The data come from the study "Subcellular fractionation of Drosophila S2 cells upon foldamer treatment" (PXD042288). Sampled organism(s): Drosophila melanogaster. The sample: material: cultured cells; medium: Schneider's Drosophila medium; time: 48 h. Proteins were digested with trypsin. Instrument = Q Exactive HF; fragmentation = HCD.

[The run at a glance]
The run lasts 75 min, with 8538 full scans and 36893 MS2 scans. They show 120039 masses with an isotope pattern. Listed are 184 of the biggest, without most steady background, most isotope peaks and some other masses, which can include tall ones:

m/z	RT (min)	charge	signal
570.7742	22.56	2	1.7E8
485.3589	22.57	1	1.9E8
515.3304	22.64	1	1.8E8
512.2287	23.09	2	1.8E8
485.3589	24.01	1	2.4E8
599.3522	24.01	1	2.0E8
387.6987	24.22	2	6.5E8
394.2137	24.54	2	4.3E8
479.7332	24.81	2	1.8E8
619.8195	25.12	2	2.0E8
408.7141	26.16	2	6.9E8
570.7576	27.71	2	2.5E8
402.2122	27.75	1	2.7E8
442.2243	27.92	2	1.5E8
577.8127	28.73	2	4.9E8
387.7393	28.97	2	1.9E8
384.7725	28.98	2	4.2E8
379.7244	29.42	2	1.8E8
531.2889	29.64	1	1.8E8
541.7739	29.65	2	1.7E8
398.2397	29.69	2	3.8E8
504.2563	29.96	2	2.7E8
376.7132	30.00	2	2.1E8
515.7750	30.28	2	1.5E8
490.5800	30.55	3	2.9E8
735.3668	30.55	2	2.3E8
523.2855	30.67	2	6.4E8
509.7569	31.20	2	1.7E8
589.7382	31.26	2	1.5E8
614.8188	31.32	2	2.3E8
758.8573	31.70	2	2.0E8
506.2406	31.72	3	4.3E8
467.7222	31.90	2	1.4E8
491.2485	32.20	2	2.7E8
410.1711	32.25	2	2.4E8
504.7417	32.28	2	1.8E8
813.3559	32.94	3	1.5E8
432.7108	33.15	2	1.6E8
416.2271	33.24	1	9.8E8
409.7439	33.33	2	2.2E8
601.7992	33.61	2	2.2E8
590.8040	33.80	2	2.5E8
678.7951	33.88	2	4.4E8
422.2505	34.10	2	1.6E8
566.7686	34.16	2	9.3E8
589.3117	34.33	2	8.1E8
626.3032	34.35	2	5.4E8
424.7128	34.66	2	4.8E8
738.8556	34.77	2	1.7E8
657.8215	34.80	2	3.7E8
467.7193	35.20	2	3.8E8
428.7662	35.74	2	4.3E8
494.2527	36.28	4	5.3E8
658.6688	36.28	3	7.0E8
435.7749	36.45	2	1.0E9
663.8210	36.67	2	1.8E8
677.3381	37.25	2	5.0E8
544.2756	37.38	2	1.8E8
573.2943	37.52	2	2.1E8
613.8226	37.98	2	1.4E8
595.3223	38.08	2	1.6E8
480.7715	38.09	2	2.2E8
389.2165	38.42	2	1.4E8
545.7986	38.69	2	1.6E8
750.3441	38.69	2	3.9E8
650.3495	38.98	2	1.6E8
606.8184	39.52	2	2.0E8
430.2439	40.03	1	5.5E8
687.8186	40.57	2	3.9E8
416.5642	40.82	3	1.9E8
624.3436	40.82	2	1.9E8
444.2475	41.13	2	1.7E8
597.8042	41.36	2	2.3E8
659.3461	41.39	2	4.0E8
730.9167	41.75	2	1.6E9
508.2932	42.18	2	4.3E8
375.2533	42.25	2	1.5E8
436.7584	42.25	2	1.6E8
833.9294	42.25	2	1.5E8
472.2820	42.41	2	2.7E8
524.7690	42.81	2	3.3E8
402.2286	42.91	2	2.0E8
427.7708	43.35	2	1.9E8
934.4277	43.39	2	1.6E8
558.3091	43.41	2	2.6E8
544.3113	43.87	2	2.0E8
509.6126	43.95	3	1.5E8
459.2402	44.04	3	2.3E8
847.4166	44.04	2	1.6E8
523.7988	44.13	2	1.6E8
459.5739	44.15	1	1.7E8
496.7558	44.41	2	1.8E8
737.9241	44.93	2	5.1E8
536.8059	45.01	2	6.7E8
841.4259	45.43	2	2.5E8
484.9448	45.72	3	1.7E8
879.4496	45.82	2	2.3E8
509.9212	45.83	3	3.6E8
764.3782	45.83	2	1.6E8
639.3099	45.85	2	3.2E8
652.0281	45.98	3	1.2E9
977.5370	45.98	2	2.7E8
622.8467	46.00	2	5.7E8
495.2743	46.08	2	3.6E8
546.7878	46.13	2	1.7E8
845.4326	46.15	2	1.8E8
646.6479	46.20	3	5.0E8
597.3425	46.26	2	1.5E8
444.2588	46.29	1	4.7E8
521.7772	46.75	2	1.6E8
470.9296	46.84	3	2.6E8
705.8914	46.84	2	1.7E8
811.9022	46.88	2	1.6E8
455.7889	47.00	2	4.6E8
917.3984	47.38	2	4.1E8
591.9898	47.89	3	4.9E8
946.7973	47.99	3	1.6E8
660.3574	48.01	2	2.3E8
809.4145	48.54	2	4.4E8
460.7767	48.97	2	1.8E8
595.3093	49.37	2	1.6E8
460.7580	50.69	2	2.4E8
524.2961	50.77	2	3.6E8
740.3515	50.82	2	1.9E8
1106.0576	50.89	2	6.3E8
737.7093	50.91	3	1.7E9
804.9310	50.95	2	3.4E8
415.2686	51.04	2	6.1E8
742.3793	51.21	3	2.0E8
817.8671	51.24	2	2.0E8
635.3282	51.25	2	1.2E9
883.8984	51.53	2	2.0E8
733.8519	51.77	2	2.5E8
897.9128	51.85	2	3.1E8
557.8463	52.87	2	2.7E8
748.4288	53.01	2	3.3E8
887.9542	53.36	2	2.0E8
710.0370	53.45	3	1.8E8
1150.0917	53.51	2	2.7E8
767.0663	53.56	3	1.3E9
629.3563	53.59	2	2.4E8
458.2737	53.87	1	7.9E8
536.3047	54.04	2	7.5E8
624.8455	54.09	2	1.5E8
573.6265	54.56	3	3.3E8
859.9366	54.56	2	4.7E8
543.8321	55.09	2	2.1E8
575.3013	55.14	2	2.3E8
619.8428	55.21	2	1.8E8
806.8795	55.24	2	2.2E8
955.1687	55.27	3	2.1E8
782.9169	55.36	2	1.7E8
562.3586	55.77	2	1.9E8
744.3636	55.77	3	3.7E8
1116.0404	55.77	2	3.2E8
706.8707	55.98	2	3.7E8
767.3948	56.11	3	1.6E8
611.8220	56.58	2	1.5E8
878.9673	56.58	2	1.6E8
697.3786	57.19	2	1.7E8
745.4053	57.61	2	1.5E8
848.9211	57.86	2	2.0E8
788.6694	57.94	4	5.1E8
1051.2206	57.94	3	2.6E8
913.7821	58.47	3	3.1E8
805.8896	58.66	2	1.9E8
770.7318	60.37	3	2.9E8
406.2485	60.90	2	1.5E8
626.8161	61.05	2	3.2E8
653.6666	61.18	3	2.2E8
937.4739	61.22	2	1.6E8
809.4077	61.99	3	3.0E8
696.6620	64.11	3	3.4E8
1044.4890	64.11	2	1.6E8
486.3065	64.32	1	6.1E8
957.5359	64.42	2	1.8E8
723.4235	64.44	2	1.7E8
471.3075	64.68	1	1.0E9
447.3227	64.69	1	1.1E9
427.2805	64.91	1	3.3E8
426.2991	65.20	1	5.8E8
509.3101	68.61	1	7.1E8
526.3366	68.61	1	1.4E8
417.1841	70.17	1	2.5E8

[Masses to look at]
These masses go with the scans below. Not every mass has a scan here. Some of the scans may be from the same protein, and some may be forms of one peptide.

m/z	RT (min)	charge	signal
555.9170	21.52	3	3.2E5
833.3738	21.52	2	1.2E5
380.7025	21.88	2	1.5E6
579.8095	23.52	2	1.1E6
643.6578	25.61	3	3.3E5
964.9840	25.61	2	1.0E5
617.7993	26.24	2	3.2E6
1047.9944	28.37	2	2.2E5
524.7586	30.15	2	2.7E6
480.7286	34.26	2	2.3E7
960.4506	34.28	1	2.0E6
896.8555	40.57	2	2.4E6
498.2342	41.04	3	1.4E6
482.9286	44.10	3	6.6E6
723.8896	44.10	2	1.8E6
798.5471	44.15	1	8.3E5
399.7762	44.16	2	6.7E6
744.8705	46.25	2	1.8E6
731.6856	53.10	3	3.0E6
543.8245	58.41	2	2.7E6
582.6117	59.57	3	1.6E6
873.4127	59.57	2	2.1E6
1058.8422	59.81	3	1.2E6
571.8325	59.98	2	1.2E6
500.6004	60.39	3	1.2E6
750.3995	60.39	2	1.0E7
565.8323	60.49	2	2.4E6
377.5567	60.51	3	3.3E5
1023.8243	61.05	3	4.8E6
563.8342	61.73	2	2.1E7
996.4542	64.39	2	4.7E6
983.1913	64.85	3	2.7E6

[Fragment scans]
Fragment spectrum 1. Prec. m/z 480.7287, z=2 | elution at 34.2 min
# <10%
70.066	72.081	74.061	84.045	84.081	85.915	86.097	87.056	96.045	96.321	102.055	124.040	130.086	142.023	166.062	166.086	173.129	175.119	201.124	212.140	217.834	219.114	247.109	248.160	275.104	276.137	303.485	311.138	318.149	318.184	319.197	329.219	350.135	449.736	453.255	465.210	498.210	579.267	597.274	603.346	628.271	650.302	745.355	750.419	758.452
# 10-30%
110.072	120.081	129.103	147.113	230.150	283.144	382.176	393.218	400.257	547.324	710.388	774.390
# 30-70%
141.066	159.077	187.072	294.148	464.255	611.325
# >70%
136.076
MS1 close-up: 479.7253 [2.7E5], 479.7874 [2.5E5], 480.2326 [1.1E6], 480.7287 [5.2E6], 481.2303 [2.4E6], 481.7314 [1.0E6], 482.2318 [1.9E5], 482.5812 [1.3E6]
Shortlist:
1. ADYVFAM[+15.9949]K (0.95)
Protein: Dynein axonemal heavy chain 7 (Dhc36C, A0A6H2EJG3)
Fragment ions: {"72.081": "immonium V", "84.081": "immonium K-NH3", "120.081": "immonium F", "129.103": "y1-H2O", "130.086": "y1-NH3", "136.076": "immonium Y", "147.113": "y1", "159.077": "a2", "187.072": "b2", "219.114": "int(FA)", "230.150": "y2-CH4SO", "276.137": "y2-H2O", "294.148": "y2", "318.184": "int(VFA)", "350.135": "b3", "547.324": "y5-CH4SO", "611.325": "y5", "710.388": "y6-CH4SO", "774.390": "y6"}

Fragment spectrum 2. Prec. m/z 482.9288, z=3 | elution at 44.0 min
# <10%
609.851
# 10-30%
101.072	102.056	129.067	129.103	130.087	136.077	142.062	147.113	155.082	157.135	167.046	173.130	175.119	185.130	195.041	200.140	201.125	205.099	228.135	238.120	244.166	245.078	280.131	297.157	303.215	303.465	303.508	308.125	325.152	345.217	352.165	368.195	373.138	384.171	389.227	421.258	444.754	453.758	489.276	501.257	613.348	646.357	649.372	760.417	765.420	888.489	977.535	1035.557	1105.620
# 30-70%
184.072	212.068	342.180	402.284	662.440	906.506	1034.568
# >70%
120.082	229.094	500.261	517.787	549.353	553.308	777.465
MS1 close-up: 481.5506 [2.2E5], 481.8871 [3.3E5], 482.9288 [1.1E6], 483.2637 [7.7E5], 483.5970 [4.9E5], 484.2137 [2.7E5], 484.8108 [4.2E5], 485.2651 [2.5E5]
Shortlist:
1. NNLAGAEDLFVRK (0.99)
Protein: Clathrin heavy chain (Chc, P29742)
Fragment ions: {"101.072": "int(AG-CO)", "102.056": "immonium E", "120.082": "immonium F", "129.067": "int(AG)", "129.103": "y1-H2O", "130.087": "y1-NH3", "147.113": "y1", "157.135": "int(LA-CO)", "185.130": "int(LA)", "200.140": "int(NL-CO)", "212.068": "b2-NH3", "228.135": "int(NL)", "229.094": "b2", "245.078": "int(ED)", "303.215": "y2", "325.152": "b3-NH3", "342.180": "b3", "373.138": "int(GAED)", "402.284": "y3", "444.754": "y7-H2O++", "453.758": "y7++", "489.276": "y8++", "517.787": "y9++", "549.353": "y4", "553.308": "y10++", "609.851": "y11++", "662.440": "y5", "777.465": "y6", "906.506": "y7", "1034.568": "y9"}

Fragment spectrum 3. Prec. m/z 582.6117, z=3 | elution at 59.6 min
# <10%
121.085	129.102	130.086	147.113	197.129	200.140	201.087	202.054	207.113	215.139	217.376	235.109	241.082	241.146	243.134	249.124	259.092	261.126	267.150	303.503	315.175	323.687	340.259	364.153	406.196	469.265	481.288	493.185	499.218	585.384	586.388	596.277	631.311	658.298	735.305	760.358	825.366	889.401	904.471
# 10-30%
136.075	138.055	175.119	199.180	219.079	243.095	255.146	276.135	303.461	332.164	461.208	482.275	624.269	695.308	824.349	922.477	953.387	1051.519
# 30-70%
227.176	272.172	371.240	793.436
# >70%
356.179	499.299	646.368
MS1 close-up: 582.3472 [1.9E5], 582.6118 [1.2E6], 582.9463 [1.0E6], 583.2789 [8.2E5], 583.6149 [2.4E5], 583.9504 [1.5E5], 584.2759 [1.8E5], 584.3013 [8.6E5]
Shortlist:
1. AM[+15.9949]LEYAEEFFQVPR (0.99)
Protein: Fragile X messenger ribonucleoprotein 1 homolog (Fmr1, Q9NFU0)
Fragment ions: {"136.075": "immonium Y", "175.119": "y1", "197.129": "int(VP)", "201.087": "int(AE)", "207.113": "int(YA-CO)", "215.139": "int(LE-CO)", "219.079": "b2", "235.109": "int(YA)", "241.082": "int(EE-H2O)", "243.134": "int(LE)", "255.146": "y2-NH3", "259.092": "int(EE)", "261.126": "int(M[+15.9949]L)", "272.172": "y2", "276.135": "int(FQ)", "315.175": "y5-NH3++", "323.687": "y5++", "332.164": "b3", "364.153": "int(EYA)", "371.240": "y3", "406.196": "int(LEY)", "461.208": "b4", "481.288": "y4-H2O", "482.275": "y4-NH3", "499.299": "y4", "596.277": "a5", "624.269": "b5", "631.311": "b6-CH4SO", "646.368": "y5", "695.308": "b6", "793.436": "y6", "824.349": "b7", "904.471": "y7-H2O", "922.477": "y7", "953.387": "b8", "1051.519": "y8"}

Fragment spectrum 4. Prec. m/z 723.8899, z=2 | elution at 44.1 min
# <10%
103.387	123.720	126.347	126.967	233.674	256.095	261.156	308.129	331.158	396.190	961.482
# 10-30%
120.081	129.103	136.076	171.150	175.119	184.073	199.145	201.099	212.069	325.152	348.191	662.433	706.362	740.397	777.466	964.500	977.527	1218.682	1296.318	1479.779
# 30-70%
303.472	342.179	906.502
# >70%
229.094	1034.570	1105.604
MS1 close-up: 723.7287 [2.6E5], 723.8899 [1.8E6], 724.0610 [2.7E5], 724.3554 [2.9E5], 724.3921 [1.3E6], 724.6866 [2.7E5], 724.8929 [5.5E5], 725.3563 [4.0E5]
Same neutral mass as scan 2, in a different charge state and at about the same time. The peaks in common include that scan's b2, b3, y5, y6, y7 and y9.
Shortlist:
1. NNLAGAEDLFVRK (0.99)
Protein: Clathrin heavy chain (Chc, P29742)
Fragment ions: {"120.081": "immonium F", "129.103": "y1-H2O", "201.099": "a2", "212.069": "b2-NH3", "229.094": "b2", "325.152": "b3-NH3", "342.179": "b3", "396.190": "b4-NH3", "662.433": "y5", "777.466": "y6", "906.502": "y7", "977.527": "y8", "1034.570": "y9", "1105.604": "y10", "1218.682": "y11"}

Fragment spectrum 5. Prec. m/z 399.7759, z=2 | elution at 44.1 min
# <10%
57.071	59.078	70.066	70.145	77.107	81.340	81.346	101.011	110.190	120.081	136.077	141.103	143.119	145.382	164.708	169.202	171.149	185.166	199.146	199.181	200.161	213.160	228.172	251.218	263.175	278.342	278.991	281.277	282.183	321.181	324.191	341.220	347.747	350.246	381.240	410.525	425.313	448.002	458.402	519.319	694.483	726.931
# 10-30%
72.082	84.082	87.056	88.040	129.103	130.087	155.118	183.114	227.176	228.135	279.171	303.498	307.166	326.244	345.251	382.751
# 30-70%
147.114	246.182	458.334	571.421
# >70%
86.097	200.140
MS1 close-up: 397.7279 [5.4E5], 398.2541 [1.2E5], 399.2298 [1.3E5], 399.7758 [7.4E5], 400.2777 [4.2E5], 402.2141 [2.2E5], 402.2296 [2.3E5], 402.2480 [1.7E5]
Shortlist:
1. NLILVVK (0.95)
Protein: Clathrin heavy chain (Chc, P29742)
Fragment ions: {"72.082": "immonium V", "84.082": "immonium K-NH3", "86.097": "immonium L/I", "87.056": "a1", "129.103": "y1-H2O", "130.087": "y1-NH3", "147.114": "y1", "171.149": "int(VV-CO)", "185.166": "int(LV-CO)", "199.146": "int(VV)", "199.181": "int(LI-CO)", "200.140": "a2", "213.160": "int(LV)", "227.176": "int(LI)", "228.135": "b2", "228.172": "y2-H2O", "246.182": "y2", "324.191": "b3-NH3", "326.244": "int(ILV)", "341.220": "b3", "345.251": "y3", "425.313": "int(ILVV)", "458.334": "y4", "571.421": "y5"}

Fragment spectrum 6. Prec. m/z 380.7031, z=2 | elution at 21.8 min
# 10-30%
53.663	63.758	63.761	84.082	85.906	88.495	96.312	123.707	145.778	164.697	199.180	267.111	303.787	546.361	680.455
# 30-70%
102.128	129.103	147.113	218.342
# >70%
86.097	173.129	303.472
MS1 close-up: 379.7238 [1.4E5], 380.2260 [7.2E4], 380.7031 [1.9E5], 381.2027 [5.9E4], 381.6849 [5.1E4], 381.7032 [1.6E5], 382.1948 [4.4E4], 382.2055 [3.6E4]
Shortlist: no confident match

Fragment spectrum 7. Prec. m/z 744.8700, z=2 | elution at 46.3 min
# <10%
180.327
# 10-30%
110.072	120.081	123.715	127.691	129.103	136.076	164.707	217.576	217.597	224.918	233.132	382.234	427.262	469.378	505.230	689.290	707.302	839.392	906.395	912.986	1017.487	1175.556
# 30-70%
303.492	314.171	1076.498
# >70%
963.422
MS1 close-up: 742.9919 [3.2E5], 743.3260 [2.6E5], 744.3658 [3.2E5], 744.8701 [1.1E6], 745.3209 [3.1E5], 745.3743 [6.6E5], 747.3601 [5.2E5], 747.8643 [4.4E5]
Shortlist: unidentified

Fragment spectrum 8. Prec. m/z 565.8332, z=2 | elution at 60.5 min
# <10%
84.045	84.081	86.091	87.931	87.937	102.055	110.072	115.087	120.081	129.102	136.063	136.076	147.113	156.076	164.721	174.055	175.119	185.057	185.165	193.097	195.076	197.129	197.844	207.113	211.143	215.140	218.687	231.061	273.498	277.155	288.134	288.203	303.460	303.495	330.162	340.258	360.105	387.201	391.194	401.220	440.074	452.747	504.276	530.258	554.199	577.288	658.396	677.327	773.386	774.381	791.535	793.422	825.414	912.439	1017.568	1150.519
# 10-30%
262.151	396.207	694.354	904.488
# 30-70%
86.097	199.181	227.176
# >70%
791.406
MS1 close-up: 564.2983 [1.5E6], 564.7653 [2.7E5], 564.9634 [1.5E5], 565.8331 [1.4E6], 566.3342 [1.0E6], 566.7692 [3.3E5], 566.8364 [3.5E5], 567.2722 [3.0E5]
Shortlist:
1. LLLPW[+3.9949]LESR (0.90)
Protein: Clathrin heavy chain (Chc, P29742)
Fragment ions: {"84.045": "immonium E-H2O", "86.097": "immonium L/I", "102.055": "immonium E", "175.119": "y1", "199.181": "a2", "211.143": "int(LP)", "227.176": "b2", "262.151": "y2", "288.134": "int(PW[+3.9949])", "340.258": "b3", "387.201": "y6-H2O++", "391.194": "y3", "396.207": "y6++", "401.220": "int(LPW[+3.9949])", "452.747": "y7++", "504.276": "y4", "530.258": "int(PW[+3.9949]LE)", "677.327": "y5-NH3", "694.354": "y5", "773.386": "y6-H2O", "774.381": "y6-NH3", "791.406": "y6", "904.488": "y7", "1017.568": "y8"}

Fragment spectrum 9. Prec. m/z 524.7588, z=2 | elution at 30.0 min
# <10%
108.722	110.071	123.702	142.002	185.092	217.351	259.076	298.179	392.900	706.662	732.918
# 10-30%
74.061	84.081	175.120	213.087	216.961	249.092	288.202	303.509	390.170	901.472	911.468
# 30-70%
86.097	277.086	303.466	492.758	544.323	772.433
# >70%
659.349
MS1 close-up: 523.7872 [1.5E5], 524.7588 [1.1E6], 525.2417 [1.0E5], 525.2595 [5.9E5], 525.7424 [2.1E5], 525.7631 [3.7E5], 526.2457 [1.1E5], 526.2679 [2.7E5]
Shortlist:
1. M[+15.9949]EIDQQLR (0.99)
Protein: Fragile X messenger ribonucleoprotein 1 homolog (Fmr1, Q9NFU0)
Fragment ions: {"86.097": "immonium L/I", "175.120": "y1", "213.087": "b2-CH4SO", "249.092": "a2", "259.076": "b2-H2O", "277.086": "b2", "288.202": "y2", "390.170": "b3", "492.758": "p-CH4SO++", "544.323": "y4", "659.349": "y5", "772.433": "y6", "901.472": "y7"}

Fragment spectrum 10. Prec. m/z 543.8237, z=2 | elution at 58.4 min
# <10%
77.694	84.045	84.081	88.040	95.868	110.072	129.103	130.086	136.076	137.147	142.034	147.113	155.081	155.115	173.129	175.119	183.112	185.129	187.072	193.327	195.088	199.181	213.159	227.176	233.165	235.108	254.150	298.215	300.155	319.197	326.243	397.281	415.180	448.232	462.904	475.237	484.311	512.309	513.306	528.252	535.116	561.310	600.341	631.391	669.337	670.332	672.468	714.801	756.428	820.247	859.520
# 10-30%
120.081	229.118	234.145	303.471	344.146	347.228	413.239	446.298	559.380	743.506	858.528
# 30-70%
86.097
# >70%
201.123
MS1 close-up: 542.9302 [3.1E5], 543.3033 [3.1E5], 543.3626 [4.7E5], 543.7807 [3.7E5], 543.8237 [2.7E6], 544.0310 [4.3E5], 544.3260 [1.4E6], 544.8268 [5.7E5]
Shortlist:
1. DLDALIVISK (0.99)
Protein: Fragile X messenger ribonucleoprotein 1 homolog (Fmr1, Q9NFU0)
Fragment ions: {"84.081": "immonium K-NH3", "86.097": "immonium L/I", "88.040": "a1", "129.103": "y1-H2O", "130.086": "y1-NH3", "147.113": "y1", "185.129": "int(AL)", "187.072": "int(DA)", "199.181": "int(LI-CO)", "201.123": "a2", "213.159": "int(IV)", "227.176": "int(LI)", "229.118": "b2", "234.145": "y2", "298.215": "int(ALI)", "300.155": "int(LDA)", "326.243": "int(LIV)", "344.146": "b3", "347.228": "y3", "397.281": "int(ALIV)", "413.239": "int(LDAL)", "415.180": "b4", "446.298": "y4", "559.380": "y5", "672.468": "y6", "743.506": "y7", "858.528": "y8"}

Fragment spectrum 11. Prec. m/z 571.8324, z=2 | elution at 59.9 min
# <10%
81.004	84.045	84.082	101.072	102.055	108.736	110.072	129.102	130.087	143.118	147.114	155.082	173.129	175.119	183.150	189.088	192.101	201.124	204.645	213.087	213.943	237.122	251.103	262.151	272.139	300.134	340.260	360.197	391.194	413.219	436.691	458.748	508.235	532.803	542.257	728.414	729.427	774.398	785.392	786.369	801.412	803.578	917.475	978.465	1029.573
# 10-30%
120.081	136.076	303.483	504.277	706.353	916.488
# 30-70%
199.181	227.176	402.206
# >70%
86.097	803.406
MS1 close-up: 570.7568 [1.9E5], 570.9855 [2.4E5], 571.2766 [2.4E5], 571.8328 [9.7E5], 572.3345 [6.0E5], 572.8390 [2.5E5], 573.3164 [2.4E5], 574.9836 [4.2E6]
Against scan 8, the neutral mass is about 12.00 Da heavier. Recurring here: scan 8's b2, b3, y1, y2, y3 and y4. Moved by the same mass, divided by the ion's charge: scan 8's y5 to 706.353, y6 to 803.406, y6++ to 402.206, y7 to 916.488, y7++ to 458.748.
Shortlist:
1. LLLPW[+15.9949]LESR (0.75)
2. something unlisted (0.25)
Protein: Clathrin heavy chain (Chc, P29742), if the peptide is right
Fragment ions: {"84.045": "immonium E-H2O", "86.097": "immonium L/I", "102.055": "immonium E", "175.119": "y1", "199.181": "a2", "227.176": "b2", "262.151": "y2", "272.139": "int(PW[+15.9949]-CO)", "300.134": "int(PW[+15.9949])", "340.260": "b3", "391.194": "y3", "402.206": "y6++", "413.219": "int(LPW[+15.9949])", "458.748": "y7++", "504.277": "y4", "706.353": "y5", "785.392": "y6-H2O", "803.406": "y6", "916.488": "y7", "1029.573": "y8"}

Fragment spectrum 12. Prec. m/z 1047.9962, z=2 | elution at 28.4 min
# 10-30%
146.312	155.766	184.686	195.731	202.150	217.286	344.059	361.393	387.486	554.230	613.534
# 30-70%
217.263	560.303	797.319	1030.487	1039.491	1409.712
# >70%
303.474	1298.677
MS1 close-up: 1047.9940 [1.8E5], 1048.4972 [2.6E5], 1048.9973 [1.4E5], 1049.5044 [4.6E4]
Shortlist:
1. SNNHTDQPSGQQQLAENVK (0.60)
2. something unlisted (0.40)
Protein: Fragile X messenger ribonucleoprotein 1 homolog (Fmr1, Q9NFU0), if the peptide is right
Fragment ions: {"554.230": "b5", "560.303": "y5", "797.319": "b7", "1039.491": "p-NH3++", "1298.677": "y12", "1409.712": "y13-NH3"}

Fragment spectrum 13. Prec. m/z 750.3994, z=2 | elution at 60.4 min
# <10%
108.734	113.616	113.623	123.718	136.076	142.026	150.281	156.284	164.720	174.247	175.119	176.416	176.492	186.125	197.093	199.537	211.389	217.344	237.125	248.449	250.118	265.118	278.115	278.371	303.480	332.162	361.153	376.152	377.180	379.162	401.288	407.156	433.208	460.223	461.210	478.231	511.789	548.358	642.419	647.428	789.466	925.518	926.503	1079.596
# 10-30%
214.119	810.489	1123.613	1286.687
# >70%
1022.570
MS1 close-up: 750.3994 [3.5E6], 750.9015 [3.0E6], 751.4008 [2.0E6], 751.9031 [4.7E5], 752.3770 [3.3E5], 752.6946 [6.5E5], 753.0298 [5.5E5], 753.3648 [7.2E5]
Shortlist:
1. VNYTPDYVFLLR (0.99)
Protein: Clathrin heavy chain (Chc, P29742)
Fragment ions: {"136.076": "immonium Y", "175.119": "y1", "186.125": "a2", "197.093": "b2-NH3", "214.119": "b2", "237.125": "int(YT-CO)", "250.118": "int(NY-CO)", "265.118": "int(YT)", "278.115": "int(NY)", "361.153": "int(NYT-H2O)", "376.152": "int(PDY)", "377.180": "b3", "379.162": "int(NYT)", "401.288": "y3", "460.223": "b4-H2O", "461.210": "b4-NH3", "478.231": "b4", "511.789": "y8++", "548.358": "y4", "647.428": "y5", "810.489": "y6", "925.518": "y7", "1022.570": "y8", "1123.613": "y9", "1286.687": "y10"}

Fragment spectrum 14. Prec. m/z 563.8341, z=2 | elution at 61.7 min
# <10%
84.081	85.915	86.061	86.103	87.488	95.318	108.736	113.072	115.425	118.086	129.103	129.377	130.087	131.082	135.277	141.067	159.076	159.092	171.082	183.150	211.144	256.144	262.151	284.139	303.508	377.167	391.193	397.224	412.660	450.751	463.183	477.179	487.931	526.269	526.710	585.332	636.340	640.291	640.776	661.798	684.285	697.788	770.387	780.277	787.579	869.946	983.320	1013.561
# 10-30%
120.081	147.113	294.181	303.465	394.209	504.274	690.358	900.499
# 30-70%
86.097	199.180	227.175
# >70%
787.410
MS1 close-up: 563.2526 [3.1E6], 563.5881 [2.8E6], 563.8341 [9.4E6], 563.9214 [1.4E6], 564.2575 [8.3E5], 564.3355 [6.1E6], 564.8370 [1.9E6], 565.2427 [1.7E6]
Relative to scan 8, this peptide measures about 4.00 Da lighter. Shared peaks include that scan's b2, y2, y3 and y4. Moved by the same mass, divided by the ion's charge: that scan's y5 to 690.358, y6 to 787.410, y6++ to 394.209, y7 to 900.499, y7++ to 450.751.
Shortlist:
1. LLLPWLESR (0.99)
Protein: Clathrin heavy chain (Chc, P29742)
Fragment ions: {"86.097": "immonium L/I", "159.092": "immonium W", "183.150": "int(LP-CO)", "199.180": "a2", "211.144": "int(LP)", "227.175": "b2", "256.144": "int(PW-CO)", "262.151": "y2", "284.139": "int(PW)", "391.193": "y3", "394.209": "y6++", "397.224": "int(LPW)", "450.751": "y7++", "504.274": "y4", "526.269": "int(PWLE)", "690.358": "y5", "770.387": "y6-NH3", "787.410": "y6", "900.499": "y7"}

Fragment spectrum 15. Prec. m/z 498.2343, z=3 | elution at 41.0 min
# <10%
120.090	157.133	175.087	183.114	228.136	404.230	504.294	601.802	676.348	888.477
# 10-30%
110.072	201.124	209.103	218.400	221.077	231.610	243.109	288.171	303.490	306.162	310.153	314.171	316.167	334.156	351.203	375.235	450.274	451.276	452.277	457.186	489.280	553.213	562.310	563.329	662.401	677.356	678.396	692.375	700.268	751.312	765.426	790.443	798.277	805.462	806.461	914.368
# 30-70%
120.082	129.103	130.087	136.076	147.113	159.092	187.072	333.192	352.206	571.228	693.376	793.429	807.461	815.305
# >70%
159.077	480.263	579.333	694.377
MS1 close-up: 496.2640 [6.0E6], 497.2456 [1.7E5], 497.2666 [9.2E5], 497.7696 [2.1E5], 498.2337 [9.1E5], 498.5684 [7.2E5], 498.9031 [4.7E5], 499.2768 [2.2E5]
Shortlist:
1. AHTM[+15.9949]NEDVVFWK (0.99)
Protein: Clathrin heavy chain (Chc, P29742)
Fragment ions: {"110.072": "immonium H", "120.082": "immonium F", "129.103": "y1-H2O", "130.087": "y1-NH3", "147.113": "y1", "159.092": "immonium W", "209.103": "b2", "306.162": "int(FW-CO)", "310.153": "b3", "314.171": "int(DVV)", "316.167": "y2-NH3", "333.192": "y2", "334.156": "int(FW)", "457.186": "b4", "480.263": "y3", "553.213": "b5-H2O", "562.310": "y4-NH3", "571.228": "b5", "579.333": "y4", "678.396": "y5", "700.268": "b6", "793.429": "y6", "798.277": "b7-NH3", "815.305": "b7", "914.368": "b8"}

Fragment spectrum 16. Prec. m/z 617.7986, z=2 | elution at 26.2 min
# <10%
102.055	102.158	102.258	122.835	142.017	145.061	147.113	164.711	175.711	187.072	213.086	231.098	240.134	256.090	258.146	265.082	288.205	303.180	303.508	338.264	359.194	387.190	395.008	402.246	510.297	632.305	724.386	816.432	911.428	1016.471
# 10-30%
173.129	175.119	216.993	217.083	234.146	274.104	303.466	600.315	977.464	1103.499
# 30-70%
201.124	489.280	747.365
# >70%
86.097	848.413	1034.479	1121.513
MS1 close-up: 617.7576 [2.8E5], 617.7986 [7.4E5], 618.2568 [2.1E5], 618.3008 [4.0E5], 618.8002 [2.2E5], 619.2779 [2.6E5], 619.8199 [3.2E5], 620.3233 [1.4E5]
Shortlist:
1. ISGETEESVQR (0.99)
Protein: Fragile X messenger ribonucleoprotein 1 homolog (Fmr1, Q9NFU0)
Fragment ions: {"86.097": "immonium L/I", "102.055": "immonium E", "145.061": "int(SG)", "173.129": "a2", "175.119": "y1", "187.072": "int(GE)", "201.124": "b2", "213.086": "int(ET-H2O)", "217.083": "int(ES)", "231.098": "int(ET)", "240.134": "b3-H2O", "258.146": "b3", "274.104": "int(SGE)", "303.180": "y2", "359.194": "a4", "387.190": "b4", "402.246": "y3", "489.280": "y4", "600.315": "y5-H2O", "747.365": "y6", "848.413": "y7", "977.464": "y8", "1016.471": "y9-H2O", "1034.479": "y9", "1103.499": "y10-H2O", "1121.513": "y10"}

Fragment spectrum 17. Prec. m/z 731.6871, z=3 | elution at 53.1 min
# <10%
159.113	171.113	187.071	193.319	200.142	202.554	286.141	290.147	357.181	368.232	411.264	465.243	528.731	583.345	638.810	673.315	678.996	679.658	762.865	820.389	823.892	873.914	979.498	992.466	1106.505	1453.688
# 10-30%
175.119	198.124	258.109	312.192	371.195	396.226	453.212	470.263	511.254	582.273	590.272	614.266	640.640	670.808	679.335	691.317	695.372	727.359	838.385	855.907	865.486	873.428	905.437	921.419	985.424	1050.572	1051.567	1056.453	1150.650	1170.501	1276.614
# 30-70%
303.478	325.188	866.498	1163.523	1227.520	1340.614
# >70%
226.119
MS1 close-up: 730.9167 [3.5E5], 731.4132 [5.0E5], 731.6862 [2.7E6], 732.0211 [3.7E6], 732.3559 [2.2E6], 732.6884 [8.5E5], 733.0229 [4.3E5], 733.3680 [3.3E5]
Shortlist:
1. SAPQVADAILGNAM[+15.9949]FTHYDR (0.99)
Protein: Clathrin heavy chain (Chc, P29742)
Fragment ions: {"175.119": "y1", "258.109": "int(ADA)", "286.141": "int(VAD)", "290.147": "y2", "325.188": "int(PQV)", "357.181": "int(VADA)", "371.195": "int(ADAI)", "396.226": "int(APQV)", "453.212": "y3", "465.243": "b5-H2O", "511.254": "int(PQVAD)", "528.731": "y8++", "590.272": "y4", "614.266": "y10++", "638.810": "y11-CH4SO++", "670.808": "y11++", "673.315": "y5-H2O", "678.996": "y18+++", "679.335": "y18+++ M+1", "691.317": "y5", "727.359": "y12++", "762.865": "y13++", "820.389": "y14++", "838.385": "y6", "855.907": "y15++", "905.437": "y16++", "921.419": "y7-CH4SO", "985.424": "y7", "992.466": "y8-CH4SO", "1056.453": "y8", "1106.505": "y9-CH4SO", "1163.523": "y10-CH4SO", "1170.501": "y9", "1227.520": "y10", "1276.614": "y11-CH4SO", "1340.614": "y11", "1453.688": "y12"}

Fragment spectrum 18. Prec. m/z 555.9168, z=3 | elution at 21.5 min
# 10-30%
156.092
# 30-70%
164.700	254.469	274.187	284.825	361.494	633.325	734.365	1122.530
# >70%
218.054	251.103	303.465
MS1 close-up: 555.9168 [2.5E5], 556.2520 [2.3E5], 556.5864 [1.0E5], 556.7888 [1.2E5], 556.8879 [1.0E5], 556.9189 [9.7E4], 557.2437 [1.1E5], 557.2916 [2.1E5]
Shortlist:
1. DYQHHNHTTEEVR (0.90)
Protein: Fragile X messenger ribonucleoprotein 1 homolog (Fmr1, Q9NFU0)
Fragment ions: {"251.103": "a2", "274.187": "y2", "633.325": "y5", "734.365": "y6", "1122.530": "y9"}

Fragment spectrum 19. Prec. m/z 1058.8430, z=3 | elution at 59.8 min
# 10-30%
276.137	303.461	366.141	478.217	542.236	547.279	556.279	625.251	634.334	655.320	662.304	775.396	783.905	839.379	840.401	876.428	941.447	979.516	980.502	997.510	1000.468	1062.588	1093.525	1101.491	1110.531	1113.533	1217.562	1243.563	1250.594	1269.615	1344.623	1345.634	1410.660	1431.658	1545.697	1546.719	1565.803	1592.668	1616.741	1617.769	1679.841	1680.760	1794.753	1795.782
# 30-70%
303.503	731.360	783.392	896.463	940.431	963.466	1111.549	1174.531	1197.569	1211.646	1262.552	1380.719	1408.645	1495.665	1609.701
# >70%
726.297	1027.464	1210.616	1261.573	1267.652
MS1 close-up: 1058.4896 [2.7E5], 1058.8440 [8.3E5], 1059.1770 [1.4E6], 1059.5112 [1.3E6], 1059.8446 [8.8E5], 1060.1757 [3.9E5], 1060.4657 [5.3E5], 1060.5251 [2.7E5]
Shortlist:
1. FQEHLQLTNVGINANSFSFSTLTM[+15.9949]ESDK (0.99)
Protein: Clathrin heavy chain (Chc, P29742)
Fragment ions: {"276.137": "b2", "478.217": "y4", "542.236": "b4", "547.279": "b9-H2O++", "556.279": "b9++", "625.251": "y5", "634.334": "b11++", "655.320": "b5", "662.304": "y6-CH4SO", "726.297": "y6", "783.392": "b6", "839.379": "y7", "876.428": "y8-CH4SO", "896.463": "b7", "940.431": "y8", "963.466": "y9-CH4SO", "979.516": "b8-H2O", "980.502": "b8-NH3", "997.510": "b8", "1027.464": "y9", "1093.525": "b9-H2O", "1110.531": "y10-CH4SO", "1111.549": "b9", "1174.531": "y10", "1197.569": "y11-CH4SO", "1210.616": "b10", "1243.563": "y11-H2O", "1250.594": "b11-NH3", "1261.573": "y11", "1267.652": "b11", "1380.719": "b12", "1408.645": "y12", "1431.658": "y13-CH4SO", "1495.665": "y13", "1565.803": "b14", "1592.668": "y14-NH3", "1609.701": "y14", "1616.741": "y15-CH4SO", "1679.841": "b15", "1680.760": "y15", "1794.753": "y16"}

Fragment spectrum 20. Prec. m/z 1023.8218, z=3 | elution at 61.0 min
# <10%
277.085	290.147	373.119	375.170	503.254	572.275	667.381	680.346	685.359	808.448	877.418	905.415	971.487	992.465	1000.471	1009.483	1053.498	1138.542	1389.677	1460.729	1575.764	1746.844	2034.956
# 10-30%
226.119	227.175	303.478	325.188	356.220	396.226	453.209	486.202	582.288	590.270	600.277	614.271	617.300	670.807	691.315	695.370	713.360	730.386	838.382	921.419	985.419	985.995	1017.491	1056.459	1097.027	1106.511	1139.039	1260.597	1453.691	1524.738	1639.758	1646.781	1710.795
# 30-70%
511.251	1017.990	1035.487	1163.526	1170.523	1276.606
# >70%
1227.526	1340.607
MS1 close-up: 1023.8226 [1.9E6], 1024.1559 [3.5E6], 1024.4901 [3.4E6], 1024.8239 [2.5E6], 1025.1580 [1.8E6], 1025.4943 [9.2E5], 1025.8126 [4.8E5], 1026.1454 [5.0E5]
Relative to scan 17, this peptide measures about 876.40 Da heavier. The peaks in common include scan 17's y6, y7, y8, y10, y10++, y11, y11++ and y12.
Shortlist:
1. LLEMNLM[+31.9898]SAPQVADAILGNAM[+15.9949]FTHYDR (0.55)
2. LLEM[+31.9898]NLMSAPQVADAILGNAM[+15.9949]FTHYDR (0.30)
Too few site-determining ions to place the modification firmly.
Protein: Clathrin heavy chain (Chc, P29742)
Fragment ions, assuming the first: {"226.119": "int(PQ)", "227.175": "b2", "290.147": "y2", "325.188": "int(PQV)", "356.220": "b3", "396.226": "int(APQV)", "453.209": "y3", "511.251": "int(PQVAD)", "582.288": "int(PQVADA)", "590.270": "y4", "614.271": "y10++", "670.807": "y11++", "691.315": "y5", "838.382": "y6", "877.418": "b7", "905.415": "y24+++", "921.419": "y7-CH4SO", "985.419": "y7", "985.995": "y18-CH4SO++", "992.465": "y8-CH4SO", "1009.483": "y18-NH3++", "1017.990": "y18++", "1035.487": "b9", "1053.498": "y19++", "1056.459": "y8", "1097.027": "y20++", "1106.511": "y9-CH4SO", "1163.526": "y10-CH4SO", "1227.526": "y10", "1260.597": "b11", "1276.606": "y11-CH4SO", "1340.607": "y11", "1453.691": "y12", "1460.729": "y13-CH4SO", "1524.738": "y13", "1575.764": "y14-CH4SO", "1639.758": "y14", "1710.795": "y15", "2034.956": "y18"}

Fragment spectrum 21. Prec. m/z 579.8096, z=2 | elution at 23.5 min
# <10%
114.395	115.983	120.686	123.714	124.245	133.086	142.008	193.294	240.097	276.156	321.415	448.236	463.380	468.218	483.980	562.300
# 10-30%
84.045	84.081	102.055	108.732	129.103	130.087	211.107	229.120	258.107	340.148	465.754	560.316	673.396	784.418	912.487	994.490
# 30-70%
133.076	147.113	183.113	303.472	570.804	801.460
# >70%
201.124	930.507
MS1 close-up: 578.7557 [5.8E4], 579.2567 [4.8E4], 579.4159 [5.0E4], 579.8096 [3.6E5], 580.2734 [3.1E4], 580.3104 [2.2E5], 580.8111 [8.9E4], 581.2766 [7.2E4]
Shortlist:
1. EVEQLRQEK (0.99)
Protein: Fragile X messenger ribonucleoprotein 1 homolog (Fmr1, Q9NFU0)
Fragment ions: {"84.045": "immonium E-H2O", "84.081": "immonium K-NH3", "102.055": "a1", "129.103": "y1-H2O", "130.087": "y1-NH3", "147.113": "y1", "201.124": "a2", "211.107": "b2-H2O", "229.120": "b2", "240.097": "int(EQ-H2O)", "258.107": "int(EQ)", "276.156": "y2", "340.148": "b3-H2O", "465.754": "y7++", "560.316": "y4", "570.804": "p-H2O++", "673.396": "y5", "801.460": "y6", "912.487": "y7-H2O", "930.507": "y7", "994.490": "b8-H2O"}

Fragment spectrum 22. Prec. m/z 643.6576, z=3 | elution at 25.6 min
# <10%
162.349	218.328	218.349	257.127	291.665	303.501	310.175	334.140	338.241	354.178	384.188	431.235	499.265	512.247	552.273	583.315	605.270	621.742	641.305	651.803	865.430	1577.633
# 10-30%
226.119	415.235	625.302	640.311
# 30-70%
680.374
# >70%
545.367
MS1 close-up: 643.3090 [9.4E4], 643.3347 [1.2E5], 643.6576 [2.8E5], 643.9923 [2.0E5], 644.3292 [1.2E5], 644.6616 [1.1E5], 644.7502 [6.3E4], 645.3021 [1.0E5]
Shortlist:
1. PQSAQQPQQQQPPAPGNK (0.90)
Protein: Fragile X messenger ribonucleoprotein 1 homolog (Fmr1, Q9NFU0)
Fragment ions: {"226.119": "b2", "354.178": "int(QQP)", "384.188": "b4", "415.235": "y4", "512.247": "b5", "583.315": "y6", "640.311": "b6", "680.374": "y7", "865.430": "b8"}

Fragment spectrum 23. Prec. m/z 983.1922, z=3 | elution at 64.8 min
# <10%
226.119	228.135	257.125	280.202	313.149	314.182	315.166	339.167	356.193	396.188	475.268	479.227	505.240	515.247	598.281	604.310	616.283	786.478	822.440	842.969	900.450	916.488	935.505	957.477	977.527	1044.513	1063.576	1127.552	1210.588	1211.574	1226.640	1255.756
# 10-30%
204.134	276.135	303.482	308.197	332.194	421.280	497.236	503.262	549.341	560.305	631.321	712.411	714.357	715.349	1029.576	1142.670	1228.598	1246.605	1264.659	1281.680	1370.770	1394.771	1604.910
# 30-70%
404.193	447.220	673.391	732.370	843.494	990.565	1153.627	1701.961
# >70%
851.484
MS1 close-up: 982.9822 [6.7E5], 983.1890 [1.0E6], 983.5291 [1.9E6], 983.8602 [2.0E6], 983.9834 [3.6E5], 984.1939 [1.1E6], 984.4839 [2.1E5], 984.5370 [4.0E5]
Shortlist:
1. FQQVQTPAGSTTPPLLQYFGILLDQGK (0.99)
Protein: Clathrin heavy chain (Chc, P29742)
Fragment ions: {"204.134": "y2", "226.119": "int(PAG)", "228.135": "int(QV)", "257.125": "int(QQ)", "276.135": "b2", "308.197": "int(PPL)", "313.149": "int(PAGS)", "314.182": "y3-H2O", "315.166": "y3-NH3", "332.194": "y3", "356.193": "int(QQV)", "404.193": "b3", "421.280": "int(PPLL)", "447.220": "y4", "475.268": "a4", "503.262": "b4", "515.247": "int(PAGSTT)", "549.341": "int(PPLLQ)", "560.305": "y5", "631.321": "b5", "673.391": "y6", "714.357": "b6-H2O", "715.349": "b6-NH3", "732.370": "b6", "786.478": "y7", "842.969": "y15-NH3++", "843.494": "y8", "851.484": "y15++", "957.477": "b9", "990.565": "y9", "1044.513": "b10", "1127.552": "b11-H2O", "1153.627": "y10", "1228.598": "b12-H2O", "1246.605": "b12", "1264.659": "y11-NH3", "1281.680": "y11", "1394.771": "y12", "1604.910": "y14", "1701.961": "y15"}

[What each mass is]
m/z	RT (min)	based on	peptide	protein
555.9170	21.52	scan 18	DYQHHNHTTEEVR	Fmr1
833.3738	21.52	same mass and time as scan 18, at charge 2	DYQHHNHTTEEVR	Fmr1
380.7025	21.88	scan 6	unassigned	-
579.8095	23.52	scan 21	EVEQLRQEK	Fmr1
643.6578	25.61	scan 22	PQSAQQPQQQQPPAPGNK	Fmr1
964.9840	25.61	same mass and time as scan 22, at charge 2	PQSAQQPQQQQPPAPGNK	Fmr1
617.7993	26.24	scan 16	ISGETEESVQR	Fmr1
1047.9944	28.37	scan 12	SNNHTDQPSGQQQLAENVK (uncertain)	Fmr1, if the peptide is right
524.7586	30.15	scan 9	M[+15.9949]EIDQQLR	Fmr1
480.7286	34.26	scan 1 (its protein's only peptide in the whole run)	ADYVFAM[+15.9949]K	Dhc36C (rests on one peptide)
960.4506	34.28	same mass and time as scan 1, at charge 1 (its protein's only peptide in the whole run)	ADYVFAM[+15.9949]K	Dhc36C (rests on one peptide)
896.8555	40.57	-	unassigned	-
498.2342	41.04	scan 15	AHTM[+15.9949]NEDVVFWK	Chc
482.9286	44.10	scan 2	NNLAGAEDLFVRK	Chc
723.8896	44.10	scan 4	NNLAGAEDLFVRK	Chc
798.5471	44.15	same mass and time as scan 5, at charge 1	NLILVVK	Chc
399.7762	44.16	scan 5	NLILVVK	Chc
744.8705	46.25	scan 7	unassigned	-
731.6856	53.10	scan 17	SAPQVADAILGNAM[+15.9949]FTHYDR	Chc
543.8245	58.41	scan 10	DLDALIVISK	Fmr1
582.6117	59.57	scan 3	AM[+15.9949]LEYAEEFFQVPR	Fmr1
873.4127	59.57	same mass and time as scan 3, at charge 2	AM[+15.9949]LEYAEEFFQVPR	Fmr1
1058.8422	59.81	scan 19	FQEHLQLTNVGINANSFSFSTLTM[+15.9949]ESDK	Chc
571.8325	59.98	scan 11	LLLPW[+15.9949]LESR (uncertain)	Chc, if the peptide is right
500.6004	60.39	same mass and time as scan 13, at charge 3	VNYTPDYVFLLR	Chc
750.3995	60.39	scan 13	VNYTPDYVFLLR	Chc
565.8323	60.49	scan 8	LLLPW[+3.9949]LESR	Chc
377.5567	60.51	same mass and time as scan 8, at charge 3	LLLPW[+3.9949]LESR	Chc
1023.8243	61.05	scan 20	LLEMNLM[+31.9898]SAPQVADAILGNAM[+15.9949]FTHYDR (site uncertain)	Chc
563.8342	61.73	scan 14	LLLPWLESR	Chc
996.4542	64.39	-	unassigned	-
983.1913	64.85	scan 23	FQQVQTPAGSTTPPLLQYFGILLDQGK	Chc

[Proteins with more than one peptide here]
- Scans 2, 4, 5, 8, 13, 14, 15, 17, 19, 20 and 23: 9 peptides of Clathrin heavy chain (Chc, P29742). These scans cover residues 9-36, 101-112, 355-367, 401-427, 509-520, 585-611, 832-838 and 858-866 of its 1678 residues. Scan 11 may belong here too.
- Scans 3, 9, 10, 16, 18, 21 and 22: 7 peptides of Fragile X messenger ribonucleoprotein 1 homolog (Fmr1, Q9NFU0). These scans cover residues 166-175, 267-277, 280-293, 368-384, 514-526 and 573-590 of its 684 residues. Scan 12 may belong here too.